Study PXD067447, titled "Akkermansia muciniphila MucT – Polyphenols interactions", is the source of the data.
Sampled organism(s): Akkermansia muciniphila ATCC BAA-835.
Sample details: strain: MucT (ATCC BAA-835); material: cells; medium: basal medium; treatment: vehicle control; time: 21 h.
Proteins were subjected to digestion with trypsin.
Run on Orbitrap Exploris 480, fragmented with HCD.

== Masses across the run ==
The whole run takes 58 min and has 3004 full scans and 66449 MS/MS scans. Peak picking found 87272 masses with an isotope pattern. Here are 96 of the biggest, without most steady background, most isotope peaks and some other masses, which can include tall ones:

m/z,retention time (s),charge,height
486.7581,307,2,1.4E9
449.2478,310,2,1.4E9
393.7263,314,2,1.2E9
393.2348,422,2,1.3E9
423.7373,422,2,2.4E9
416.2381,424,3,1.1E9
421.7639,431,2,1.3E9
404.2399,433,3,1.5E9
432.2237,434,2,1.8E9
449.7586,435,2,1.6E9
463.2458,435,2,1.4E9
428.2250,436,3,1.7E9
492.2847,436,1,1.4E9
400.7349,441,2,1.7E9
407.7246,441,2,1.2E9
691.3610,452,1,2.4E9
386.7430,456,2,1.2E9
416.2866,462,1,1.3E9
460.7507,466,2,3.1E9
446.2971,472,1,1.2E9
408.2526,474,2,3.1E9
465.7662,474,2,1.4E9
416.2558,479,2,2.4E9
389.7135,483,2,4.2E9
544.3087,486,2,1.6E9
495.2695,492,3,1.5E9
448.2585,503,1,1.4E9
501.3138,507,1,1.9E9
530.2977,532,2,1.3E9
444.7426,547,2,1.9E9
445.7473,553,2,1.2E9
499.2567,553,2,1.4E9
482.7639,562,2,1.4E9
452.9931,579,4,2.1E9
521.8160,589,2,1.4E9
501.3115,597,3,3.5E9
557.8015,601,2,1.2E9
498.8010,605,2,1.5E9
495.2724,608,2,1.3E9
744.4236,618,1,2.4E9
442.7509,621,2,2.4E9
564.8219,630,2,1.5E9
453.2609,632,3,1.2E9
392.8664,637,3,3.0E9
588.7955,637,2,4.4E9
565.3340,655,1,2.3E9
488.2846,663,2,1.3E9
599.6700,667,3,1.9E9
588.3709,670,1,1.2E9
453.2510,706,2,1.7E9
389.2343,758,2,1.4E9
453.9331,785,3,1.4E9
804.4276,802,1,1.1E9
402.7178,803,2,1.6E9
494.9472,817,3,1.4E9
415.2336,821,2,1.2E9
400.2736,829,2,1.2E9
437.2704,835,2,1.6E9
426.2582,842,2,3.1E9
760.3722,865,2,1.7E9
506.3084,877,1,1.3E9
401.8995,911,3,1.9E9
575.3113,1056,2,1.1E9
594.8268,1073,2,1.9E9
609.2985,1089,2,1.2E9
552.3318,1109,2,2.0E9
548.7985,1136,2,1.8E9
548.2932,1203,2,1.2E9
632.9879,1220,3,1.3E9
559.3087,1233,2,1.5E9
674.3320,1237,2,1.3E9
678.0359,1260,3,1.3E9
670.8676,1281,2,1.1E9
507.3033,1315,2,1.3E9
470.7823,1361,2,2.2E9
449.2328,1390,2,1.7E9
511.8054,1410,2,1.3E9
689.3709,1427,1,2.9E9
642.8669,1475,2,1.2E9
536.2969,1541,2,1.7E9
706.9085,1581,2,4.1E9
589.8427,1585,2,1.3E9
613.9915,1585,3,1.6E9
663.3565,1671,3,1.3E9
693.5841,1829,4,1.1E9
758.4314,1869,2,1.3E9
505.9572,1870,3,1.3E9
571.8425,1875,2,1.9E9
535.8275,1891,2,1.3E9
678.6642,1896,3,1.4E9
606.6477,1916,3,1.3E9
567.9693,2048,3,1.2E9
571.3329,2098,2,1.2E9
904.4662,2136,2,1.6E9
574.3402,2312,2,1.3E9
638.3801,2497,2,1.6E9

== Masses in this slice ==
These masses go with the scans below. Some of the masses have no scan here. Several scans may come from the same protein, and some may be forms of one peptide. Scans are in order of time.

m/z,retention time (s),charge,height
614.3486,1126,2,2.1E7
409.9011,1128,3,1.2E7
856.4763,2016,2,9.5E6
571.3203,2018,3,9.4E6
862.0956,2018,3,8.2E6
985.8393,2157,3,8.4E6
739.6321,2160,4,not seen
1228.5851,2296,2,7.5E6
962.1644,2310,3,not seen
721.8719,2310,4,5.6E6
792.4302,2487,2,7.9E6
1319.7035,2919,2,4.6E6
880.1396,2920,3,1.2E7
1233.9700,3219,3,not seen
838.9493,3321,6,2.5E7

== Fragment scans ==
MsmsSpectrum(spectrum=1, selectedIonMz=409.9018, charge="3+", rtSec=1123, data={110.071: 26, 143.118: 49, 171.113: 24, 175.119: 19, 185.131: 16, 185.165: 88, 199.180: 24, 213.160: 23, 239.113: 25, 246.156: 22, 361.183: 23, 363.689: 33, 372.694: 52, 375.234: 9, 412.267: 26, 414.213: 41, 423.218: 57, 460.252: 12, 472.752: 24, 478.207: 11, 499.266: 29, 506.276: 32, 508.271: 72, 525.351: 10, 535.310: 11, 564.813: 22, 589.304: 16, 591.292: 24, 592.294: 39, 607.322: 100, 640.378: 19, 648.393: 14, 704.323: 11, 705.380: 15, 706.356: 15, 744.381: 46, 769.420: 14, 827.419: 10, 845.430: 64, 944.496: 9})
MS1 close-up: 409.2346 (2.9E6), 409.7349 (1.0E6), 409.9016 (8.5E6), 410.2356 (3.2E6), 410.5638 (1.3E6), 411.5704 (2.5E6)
Candidate peptides:
  VLAVTHTMISR, 99%
Protein: Trypsin-like protein serine protease typically periplasmic contain C-terminal PDZ domain-like protein (Amuc_0670, B2UPX2)
Identified fragments: 175.119: y1; 375.234: y3; 506.276: y4; 607.322: y5; 744.381: y6; 372.694: y6^2+; 845.430: y7; 423.218: y7^2+; 944.496: y8; 472.752: y8^2+; 508.271: y9^2+; 564.813: y10^2+; 213.160: b2; 363.689: y6-H2O^2+; 827.419: y7-H2O; 414.213: y7-H2O^2+; 499.266: y9-H2O^2+; 185.165: a2; 143.118: internal AV-CO; 171.113: internal AV; 239.113: internal TH; 110.071: Imm-H

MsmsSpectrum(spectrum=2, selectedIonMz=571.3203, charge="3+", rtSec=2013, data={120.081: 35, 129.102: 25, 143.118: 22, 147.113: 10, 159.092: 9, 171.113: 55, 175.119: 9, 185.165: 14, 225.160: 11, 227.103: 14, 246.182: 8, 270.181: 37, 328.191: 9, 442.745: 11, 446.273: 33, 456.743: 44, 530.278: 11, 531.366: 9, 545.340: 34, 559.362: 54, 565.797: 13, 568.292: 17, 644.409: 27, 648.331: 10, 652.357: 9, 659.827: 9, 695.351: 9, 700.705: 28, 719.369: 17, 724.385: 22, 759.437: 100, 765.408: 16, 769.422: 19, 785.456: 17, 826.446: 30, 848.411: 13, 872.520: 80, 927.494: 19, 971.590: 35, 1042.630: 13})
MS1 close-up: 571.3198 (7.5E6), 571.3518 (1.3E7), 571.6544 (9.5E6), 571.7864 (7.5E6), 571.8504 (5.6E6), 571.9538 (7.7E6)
Candidate peptides:
  KFLGLPETGGGFYVVK, 99%
Protein: Trypsin-like protein serine protease typically periplasmic contain C-terminal PDZ domain-like protein (Amuc_0670, B2UPX2)
Identified fragments: 147.113: y1; 246.182: y2; 328.191: y5^2+; 769.422: y7; 826.446: y8; 927.494: y9; 446.273: b4; 559.362: b5; 785.456: b7; 129.102: y1-H2O; 568.292: y11-H2O^2+; 531.366: a5; 120.081: Imm-F
Likely co-fragmented peptide: VAVIDVVALSR/2 at m/z 571.35, with 171.113: b2; 175.119: y1; 270.181: b3; 545.340: y5; 644.409: y6; 759.437: y7; 872.520: y8; 971.590: y9; 1042.630: y10

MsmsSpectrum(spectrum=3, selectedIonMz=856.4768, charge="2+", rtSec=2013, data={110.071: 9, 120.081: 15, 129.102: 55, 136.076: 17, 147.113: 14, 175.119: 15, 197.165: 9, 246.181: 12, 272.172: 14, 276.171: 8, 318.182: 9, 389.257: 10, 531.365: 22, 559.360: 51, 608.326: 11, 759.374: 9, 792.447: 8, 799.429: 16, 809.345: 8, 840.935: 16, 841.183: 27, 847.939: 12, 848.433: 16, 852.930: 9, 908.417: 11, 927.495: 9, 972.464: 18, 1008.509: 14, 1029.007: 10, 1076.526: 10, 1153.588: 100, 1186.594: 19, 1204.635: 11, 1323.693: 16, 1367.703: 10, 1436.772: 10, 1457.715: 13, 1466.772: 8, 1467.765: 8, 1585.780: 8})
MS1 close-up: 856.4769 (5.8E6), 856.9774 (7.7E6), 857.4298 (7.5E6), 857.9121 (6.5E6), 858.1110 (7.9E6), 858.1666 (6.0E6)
Same neutral mass as scan 2, at another charge and at about the same time. The peaks in common include scan 2's b5, y1, y2 and y9.
Candidate peptides:
  KFLGLPETGGGFYVVK, 99%
Protein: Trypsin-like protein serine protease typically periplasmic contain C-terminal PDZ domain-like protein (Amuc_0670, B2UPX2)
Identified fragments: 147.113: y1; 246.181: y2; 927.495: y9; 1153.588: y11; 1323.693: y13; 1436.772: y14; 276.171: b2; 389.257: b3; 559.360: b5; 1204.635: b12; 1367.703: b13; 1466.772: b14; 129.102: y1-H2O; 531.365: a5; 318.182: internal FLG; 120.081: Imm-F; 136.076: Imm-Y; 1467.765: b14 13C
Likely co-fragmented peptide: VTIEALGDSVQGGSTFSEALAQHPR/3 at m/z 857.43, with 175.119: y1; 272.172: y2; 608.326: y5; 792.447: y7; 1457.715: y14; 1585.780: y15

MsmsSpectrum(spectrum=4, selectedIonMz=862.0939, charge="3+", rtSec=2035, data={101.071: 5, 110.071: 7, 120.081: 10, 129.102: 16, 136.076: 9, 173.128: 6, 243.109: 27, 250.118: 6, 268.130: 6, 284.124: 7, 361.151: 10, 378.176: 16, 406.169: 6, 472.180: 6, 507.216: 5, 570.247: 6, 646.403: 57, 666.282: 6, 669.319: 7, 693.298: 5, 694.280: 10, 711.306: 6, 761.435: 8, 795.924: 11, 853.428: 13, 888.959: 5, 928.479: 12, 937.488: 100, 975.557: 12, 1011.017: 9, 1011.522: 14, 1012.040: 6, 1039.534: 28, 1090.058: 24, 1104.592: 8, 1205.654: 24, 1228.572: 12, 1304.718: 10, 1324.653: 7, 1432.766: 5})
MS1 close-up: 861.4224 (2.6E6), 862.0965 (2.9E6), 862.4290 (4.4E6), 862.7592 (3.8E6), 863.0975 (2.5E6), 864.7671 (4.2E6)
Candidate peptides:
  AGNYTGFPADGTQVTELTDPVFRK, 99%
Protein: Trypsin-like protein serine protease typically periplasmic contain C-terminal PDZ domain-like protein (Amuc_0670, B2UPX2)
Identified fragments: 646.403: y5; 761.435: y6; 975.557: y8; 1104.592: y9; 1205.654: y10; 1304.718: y11; 1432.766: y12; 795.924: y14^2+; 853.428: y15^2+; 888.959: y16^2+; 937.488: y17^2+; 1011.017: y18^2+; 1039.534: y19^2+; 1090.058: y20^2+; 243.109: b3; 406.169: b4; 507.216: b5; 711.306: b7; 129.102: y1-H2O; 928.479: y17-H2O^2+; 693.298: b7-H2O; 694.280: b7-NH3; 101.071: a2; 378.176: a4; 284.124: internal PAD; 570.247: internal PADGTQ; 120.081: Imm-F; 136.076: Imm-Y; 1011.522: y18^2+ 13C

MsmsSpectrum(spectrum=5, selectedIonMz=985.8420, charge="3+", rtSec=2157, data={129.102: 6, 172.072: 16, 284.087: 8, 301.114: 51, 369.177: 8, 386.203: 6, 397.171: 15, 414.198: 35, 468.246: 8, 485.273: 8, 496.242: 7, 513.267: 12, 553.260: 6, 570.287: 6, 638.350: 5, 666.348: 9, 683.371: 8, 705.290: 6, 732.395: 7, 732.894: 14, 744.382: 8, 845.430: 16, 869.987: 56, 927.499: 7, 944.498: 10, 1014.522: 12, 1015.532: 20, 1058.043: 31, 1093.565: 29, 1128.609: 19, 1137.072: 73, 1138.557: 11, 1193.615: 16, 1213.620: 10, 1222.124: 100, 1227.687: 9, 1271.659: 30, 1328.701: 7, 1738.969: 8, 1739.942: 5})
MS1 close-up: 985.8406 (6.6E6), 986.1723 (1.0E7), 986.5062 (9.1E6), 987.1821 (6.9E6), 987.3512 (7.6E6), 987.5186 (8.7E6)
Against scan 1, this peptide measures about 1727.82 Da heavier. The peaks in common include that scan's y6, y7 and y8.
Candidate peptides:
  GNELVGLSASC[+71.0371]DPSAQKVLAVTHTMISR, 90%
Protein: Trypsin-like protein serine protease typically periplasmic contain C-terminal PDZ domain-like protein (Amuc_0670, B2UPX2)
Identified fragments: 744.382: y6; 845.430: y7; 944.498: y8; 1015.532: y9; 1128.609: y10; 1227.687: y11; 1738.969: y16; 869.987: y16^2+; 927.499: y17^2+; 1014.522: y18^2+; 1058.043: y19^2+; 1093.565: y20^2+; 1137.072: y21^2+; 1193.615: y22^2+; 1222.124: y23^2+; 1271.659: y24^2+; 172.072: b2; 301.114: b3; 414.198: b4; 513.267: b5; 570.287: b6; 683.371: b7; 1213.620: y23-NH3^2+; 284.087: b3-NH3; 397.171: b4-NH3; 496.242: b5-NH3; 553.260: b6-NH3; 666.348: b7-NH3; 386.203: a4; 485.273: a5

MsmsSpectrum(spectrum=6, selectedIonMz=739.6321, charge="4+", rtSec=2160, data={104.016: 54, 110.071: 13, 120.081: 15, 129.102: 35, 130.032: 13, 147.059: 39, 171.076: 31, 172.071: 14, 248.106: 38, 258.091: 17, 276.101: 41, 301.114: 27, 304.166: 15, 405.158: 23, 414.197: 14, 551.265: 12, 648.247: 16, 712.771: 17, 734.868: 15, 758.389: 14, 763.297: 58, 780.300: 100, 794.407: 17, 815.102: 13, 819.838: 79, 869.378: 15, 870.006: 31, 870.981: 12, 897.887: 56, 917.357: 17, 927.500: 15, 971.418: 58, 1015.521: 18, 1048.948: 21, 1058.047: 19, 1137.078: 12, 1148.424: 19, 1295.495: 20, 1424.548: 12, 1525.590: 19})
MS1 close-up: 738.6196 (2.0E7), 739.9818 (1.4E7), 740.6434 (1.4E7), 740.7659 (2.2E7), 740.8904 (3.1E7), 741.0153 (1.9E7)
Candidate peptides:
  GNELVGLSASC[+71.0371]DPSAQKVLAVTHTMISR, 35%
Protein: Trypsin-like protein serine protease typically periplasmic contain C-terminal PDZ domain-like protein (Amuc_0670, B2UPX2), if the peptide is right
Identified fragments: 304.166: y5^2+; 1015.521: y9; 927.500: y17^2+; 1058.047: y19^2+; 1137.078: y21^2+; 758.389: y21^3+; 815.102: y23^3+; 172.071: b2; 301.114: b3; 414.197: b4; 110.071: Imm-H

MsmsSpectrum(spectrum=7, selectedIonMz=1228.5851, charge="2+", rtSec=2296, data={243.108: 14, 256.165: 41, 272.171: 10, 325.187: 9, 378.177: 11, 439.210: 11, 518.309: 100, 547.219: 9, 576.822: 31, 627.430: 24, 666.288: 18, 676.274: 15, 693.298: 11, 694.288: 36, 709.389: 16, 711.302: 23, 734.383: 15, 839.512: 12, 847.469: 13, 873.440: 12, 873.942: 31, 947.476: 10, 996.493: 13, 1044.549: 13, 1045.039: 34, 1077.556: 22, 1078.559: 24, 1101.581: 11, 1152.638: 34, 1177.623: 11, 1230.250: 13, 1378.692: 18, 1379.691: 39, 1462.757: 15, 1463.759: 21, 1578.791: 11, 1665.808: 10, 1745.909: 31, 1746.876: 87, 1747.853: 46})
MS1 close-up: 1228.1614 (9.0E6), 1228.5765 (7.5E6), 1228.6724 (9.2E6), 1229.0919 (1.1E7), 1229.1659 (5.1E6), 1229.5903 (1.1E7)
Against scan 4, this peptide measures about 128.10 Da lighter. Shared peaks include scan 4's b3 and b7. Shifted by that mass, divided by the ion's charge: scan 4's y5 to 518.309 (y4 here), y8 to 847.469 (y7 here), y10 to 1077.556 (y9 here), y17^2+ to 873.440 (y16^2+ here).
Candidate peptides:
  AGNYTGFPADGTQVTELTDPVFR, 90%
Protein: Trypsin-like protein serine protease typically periplasmic contain C-terminal PDZ domain-like protein (Amuc_0670, B2UPX2)
Identified fragments: 518.309: y4; 734.383: y6; 847.469: y7; 1077.556: y9; 1462.757: y13; 873.440: y16^2+; 243.108: b3; 711.302: b7; 547.219: b6-NH3; 693.298: b7-H2O; 694.288: b7-NH3; 1078.559: y9 13C; 1463.759: y13 13C
Likely co-fragmented peptide: LGMHLAGTSQPEESISYFDEILDPSEPDPVRKK/3 at m/z 1229.27, with 439.210: b4; 627.430: y5; 839.512: y7; 996.493: b10; 1152.638: y10

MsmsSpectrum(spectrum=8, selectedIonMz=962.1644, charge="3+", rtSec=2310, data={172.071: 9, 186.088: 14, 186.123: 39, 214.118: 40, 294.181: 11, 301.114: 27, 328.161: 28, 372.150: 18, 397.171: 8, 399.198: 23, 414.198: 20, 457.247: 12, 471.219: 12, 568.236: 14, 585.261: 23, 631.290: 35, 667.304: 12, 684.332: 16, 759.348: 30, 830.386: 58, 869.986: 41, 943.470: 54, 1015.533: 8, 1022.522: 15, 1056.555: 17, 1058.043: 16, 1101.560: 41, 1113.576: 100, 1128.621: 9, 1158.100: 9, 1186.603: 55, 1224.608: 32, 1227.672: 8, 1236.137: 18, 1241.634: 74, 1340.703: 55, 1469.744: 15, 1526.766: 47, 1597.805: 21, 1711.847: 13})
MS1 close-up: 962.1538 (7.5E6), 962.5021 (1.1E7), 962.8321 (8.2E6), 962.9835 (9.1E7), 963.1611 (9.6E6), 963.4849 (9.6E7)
Relative to scan 5, the neutral mass is about 71.03 Da lighter. Shared peaks include scan 5's b2, b3, b4, y9, y10, y11 and y16^2+. Shifted by that mass, divided by the ion's charge: scan 5's y19^2+ to 1022.522, y20^2+ to 1058.043, y21^2+ to 1101.560, y22^2+ to 1158.100, y23^2+ to 1186.603.
Candidate peptides:
  GNELVGLSASCDPSAQKVLAVTHTMISR, 90%
Protein: Trypsin-like protein serine protease typically periplasmic contain C-terminal PDZ domain-like protein (Amuc_0670, B2UPX2)
Identified fragments: 1015.533: y9; 1128.621: y10; 1227.672: y11; 869.986: y16^2+; 1022.522: y19^2+; 1058.043: y20^2+; 1101.560: y21^2+; 1158.100: y22^2+; 1186.603: y23^2+; 1236.137: y24^2+; 172.071: b2; 301.114: b3; 414.198: b4; 397.171: b4-NH3

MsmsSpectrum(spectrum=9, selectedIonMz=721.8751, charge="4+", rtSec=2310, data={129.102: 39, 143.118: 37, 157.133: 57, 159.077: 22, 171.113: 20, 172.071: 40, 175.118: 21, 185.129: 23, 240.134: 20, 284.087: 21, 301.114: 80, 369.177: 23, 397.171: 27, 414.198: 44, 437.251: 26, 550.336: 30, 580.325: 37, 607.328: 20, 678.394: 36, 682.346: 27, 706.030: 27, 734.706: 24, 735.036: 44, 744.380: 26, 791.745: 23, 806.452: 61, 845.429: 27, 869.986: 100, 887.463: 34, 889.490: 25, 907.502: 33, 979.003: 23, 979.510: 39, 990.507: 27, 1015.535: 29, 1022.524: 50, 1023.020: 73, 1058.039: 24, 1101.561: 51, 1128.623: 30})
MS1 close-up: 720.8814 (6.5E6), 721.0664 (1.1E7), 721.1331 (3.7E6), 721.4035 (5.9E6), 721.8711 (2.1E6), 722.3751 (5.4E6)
The same neutral mass as scan 8, at another charge and at about the same time. Shared peaks include that scan's b3, b4, y9, y10, y16^2+, y19^2+, y20^2+ and y21^2+.
Candidate peptides:
  GNELVGLSASCDPSAQKVLAVTHTMISR, 99%
Protein: Trypsin-like protein serine protease typically periplasmic contain C-terminal PDZ domain-like protein (Amuc_0670, B2UPX2)
Identified fragments: 175.118: y1; 607.328: y5; 744.380: y6; 845.429: y7; 1015.535: y9; 1128.623: y10; 678.394: y12^2+; 869.986: y16^2+; 580.325: y16^3+; 979.003: y18^2+; 1022.524: y19^2+; 1058.039: y20^2+; 1101.561: y21^2+; 734.706: y21^3+; 172.071: b2; 301.114: b3; 414.198: b4; 284.087: b3-NH3; 397.171: b4-NH3; 143.118: internal GL-CO; 159.077: internal SA; 171.113: internal GL; 735.036: y21^3+ 13C; 979.510: y18^2+ 13C; 1023.020: y19^2+ 13C
Likely co-fragmented peptide: AIDTLKLEGDEATGAQIVYR/3 at m/z 721.71, with 185.129: b2; 437.251: y3; 550.336: y4; 806.452: y7; 907.502: y8

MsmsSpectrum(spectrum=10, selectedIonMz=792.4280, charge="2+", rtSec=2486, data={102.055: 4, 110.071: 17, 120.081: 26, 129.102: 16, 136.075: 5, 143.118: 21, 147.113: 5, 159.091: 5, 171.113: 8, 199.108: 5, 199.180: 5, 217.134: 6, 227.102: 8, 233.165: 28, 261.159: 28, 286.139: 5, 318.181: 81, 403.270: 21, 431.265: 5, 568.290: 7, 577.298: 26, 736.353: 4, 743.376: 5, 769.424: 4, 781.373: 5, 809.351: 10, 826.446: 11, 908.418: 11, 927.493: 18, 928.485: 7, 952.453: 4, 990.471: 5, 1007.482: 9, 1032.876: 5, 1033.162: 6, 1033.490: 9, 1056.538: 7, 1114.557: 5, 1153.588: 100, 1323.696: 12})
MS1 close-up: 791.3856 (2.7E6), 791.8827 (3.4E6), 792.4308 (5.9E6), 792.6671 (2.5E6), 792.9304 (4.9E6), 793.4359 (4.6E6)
Against scan 3, the neutral mass is about 128.10 Da lighter. Shared peaks include scan 3's y1, y9, y11 and y13. Shifted by that mass: that scan's b3 to 261.159 (b2 here), b5 to 431.265 (b4 here).
Candidate peptides:
  FLGLPETGGGFYVVK, 99%
Protein: Trypsin-like protein serine protease typically periplasmic contain C-terminal PDZ domain-like protein (Amuc_0670, B2UPX2)
Identified fragments: 147.113: y1; 769.424: y7; 826.446: y8; 927.493: y9; 1056.538: y10; 1153.588: y11; 577.298: y11^2+; 1323.696: y13; 261.159: b2; 318.181: b3; 431.265: b4; 129.102: y1-H2O; 568.290: y11-H2O^2+; 233.165: a2; 403.270: a4; 143.118: internal LG-CO; 171.113: internal LG; 199.108: internal PE-CO; 227.102: internal PE; 102.055: Imm-E; 120.081: Imm-F; 136.075: Imm-Y

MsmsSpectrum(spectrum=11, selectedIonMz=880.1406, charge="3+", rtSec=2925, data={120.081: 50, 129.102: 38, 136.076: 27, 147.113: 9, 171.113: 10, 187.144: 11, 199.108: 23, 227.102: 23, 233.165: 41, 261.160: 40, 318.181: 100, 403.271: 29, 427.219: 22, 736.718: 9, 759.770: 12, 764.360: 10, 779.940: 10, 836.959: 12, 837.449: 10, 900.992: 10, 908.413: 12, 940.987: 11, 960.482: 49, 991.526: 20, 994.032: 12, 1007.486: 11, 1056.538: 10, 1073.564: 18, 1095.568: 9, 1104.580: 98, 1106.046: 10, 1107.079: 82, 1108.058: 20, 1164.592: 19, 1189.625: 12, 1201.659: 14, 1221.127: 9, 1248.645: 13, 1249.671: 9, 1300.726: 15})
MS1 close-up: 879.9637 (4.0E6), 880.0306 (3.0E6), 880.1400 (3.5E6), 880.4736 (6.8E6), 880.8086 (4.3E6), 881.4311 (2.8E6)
Relative to scan 10, the neutral mass is about 1054.56 Da heavier. Recurring here: scan 10's b2, b3 and y1. Shifted by that mass, divided by the ion's charge: scan 10's y11^2+ to 1104.580 (y20^2+ here).
Candidate peptides:
  FLGLPETGGGFYVVKLPVYGSFYK, 90%
Protein: Trypsin-like protein serine protease typically periplasmic contain C-terminal PDZ domain-like protein (Amuc_0670, B2UPX2)
Identified fragments: 147.113: y1; 764.360: y6; 960.482: y8; 1073.564: y9; 1201.659: y10; 1300.726: y11; 991.526: y18^2+; 1104.580: y20^2+; 1189.625: y22^2+; 261.160: b2; 318.181: b3; 129.102: y1-H2O; 1056.538: y9-NH3; 1095.568: y20-H2O^2+; 233.165: a2; 171.113: internal LG; 199.108: internal PE-CO; 227.102: internal PE; 120.081: Imm-F; 136.076: Imm-Y

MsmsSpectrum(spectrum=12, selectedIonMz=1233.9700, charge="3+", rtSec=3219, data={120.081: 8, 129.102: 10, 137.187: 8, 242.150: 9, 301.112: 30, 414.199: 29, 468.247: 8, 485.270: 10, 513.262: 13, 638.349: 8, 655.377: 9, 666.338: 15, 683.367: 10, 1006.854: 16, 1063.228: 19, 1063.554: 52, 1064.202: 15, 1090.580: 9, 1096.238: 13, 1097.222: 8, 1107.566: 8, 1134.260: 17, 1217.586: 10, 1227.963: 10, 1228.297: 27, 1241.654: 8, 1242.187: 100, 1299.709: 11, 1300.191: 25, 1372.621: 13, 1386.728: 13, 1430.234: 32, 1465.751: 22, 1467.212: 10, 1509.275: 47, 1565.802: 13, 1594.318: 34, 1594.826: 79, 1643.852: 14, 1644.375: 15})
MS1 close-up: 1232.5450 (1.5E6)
Candidate peptides:
  GNELVGLSASC[+71.0371]DPSAQKVLAVTHTMISRFLEQAR, 40%
Protein: Trypsin-like protein serine protease typically periplasmic contain C-terminal PDZ domain-like protein (Amuc_0670, B2UPX2), if the peptide is right
Identified fragments: 1242.187: y22^2+; 1299.709: y23^2+; 1386.728: y24^2+; 1430.234: y25^2+; 1465.751: y26^2+; 1509.275: y27^2+; 1565.802: y28^2+; 1594.318: y29^2+; 1643.852: y30^2+; 301.112: b3; 414.199: b4; 513.262: b5; 683.367: b7; 666.338: b7-NH3; 485.270: a5; 655.377: a7; 1227.963: parent-H2O^3+; 1228.297: parent-NH3^3+; 120.081: Imm-F; 1594.826: y29^2+ 13C

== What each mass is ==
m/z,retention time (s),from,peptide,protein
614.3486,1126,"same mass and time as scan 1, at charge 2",VLAVTHTMISR,Trypsin-like protein serine protease typically periplasmic contain C-terminal PDZ domain-like protein (B2UPX2)
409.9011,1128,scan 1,VLAVTHTMISR,Trypsin-like protein serine protease typically periplasmic contain C-terminal PDZ domain-like protein (B2UPX2)
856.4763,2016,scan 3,KFLGLPETGGGFYVVK,Trypsin-like protein serine protease typically periplasmic contain C-terminal PDZ domain-like protein (B2UPX2)
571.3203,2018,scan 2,KFLGLPETGGGFYVVK,Trypsin-like protein serine protease typically periplasmic contain C-terminal PDZ domain-like protein (B2UPX2)
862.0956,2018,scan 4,AGNYTGFPADGTQVTELTDPVFRK,Trypsin-like protein serine protease typically periplasmic contain C-terminal PDZ domain-like protein (B2UPX2)
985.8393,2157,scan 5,GNELVGLSASC[+71.0371]DPSAQKVLAVTHTMISR,Trypsin-like protein serine protease typically periplasmic contain C-terminal PDZ domain-like protein (B2UPX2)
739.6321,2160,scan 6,GNELVGLSASC[+71.0371]DPSAQKVLAVTHTMISR (only a guess),"Trypsin-like protein serine protease typically periplasmic contain C-terminal PDZ domain-like protein (B2UPX2), if the peptide is right"
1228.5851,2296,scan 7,AGNYTGFPADGTQVTELTDPVFR,Trypsin-like protein serine protease typically periplasmic contain C-terminal PDZ domain-like protein (B2UPX2)
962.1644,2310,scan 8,GNELVGLSASCDPSAQKVLAVTHTMISR,Trypsin-like protein serine protease typically periplasmic contain C-terminal PDZ domain-like protein (B2UPX2)
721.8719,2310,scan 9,GNELVGLSASCDPSAQKVLAVTHTMISR,Trypsin-like protein serine protease typically periplasmic contain C-terminal PDZ domain-like protein (B2UPX2)
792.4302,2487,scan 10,FLGLPETGGGFYVVK,Trypsin-like protein serine protease typically periplasmic contain C-terminal PDZ domain-like protein (B2UPX2)
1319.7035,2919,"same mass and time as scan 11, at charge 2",FLGLPETGGGFYVVKLPVYGSFYK,Trypsin-like protein serine protease typically periplasmic contain C-terminal PDZ domain-like protein (B2UPX2)
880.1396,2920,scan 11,FLGLPETGGGFYVVKLPVYGSFYK,Trypsin-like protein serine protease typically periplasmic contain C-terminal PDZ domain-like protein (B2UPX2)
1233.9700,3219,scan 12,GNELVGLSASC[+71.0371]DPSAQKVLAVTHTMISRFLEQAR (only a guess),"Trypsin-like protein serine protease typically periplasmic contain C-terminal PDZ domain-like protein (B2UPX2), if the peptide is right"
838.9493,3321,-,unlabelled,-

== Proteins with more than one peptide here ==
- Scans 1, 2, 3, 4, 5, 7, 8, 9, 10 and 11: 7 peptides of Trypsin-like protein serine protease typically periplasmic contain C-terminal PDZ domain-like protein (Amuc_0670, B2UPX2). These scans cover residues 220-247 and 254-301 of its 526 residues. Scans 6 and 12 may belong here too.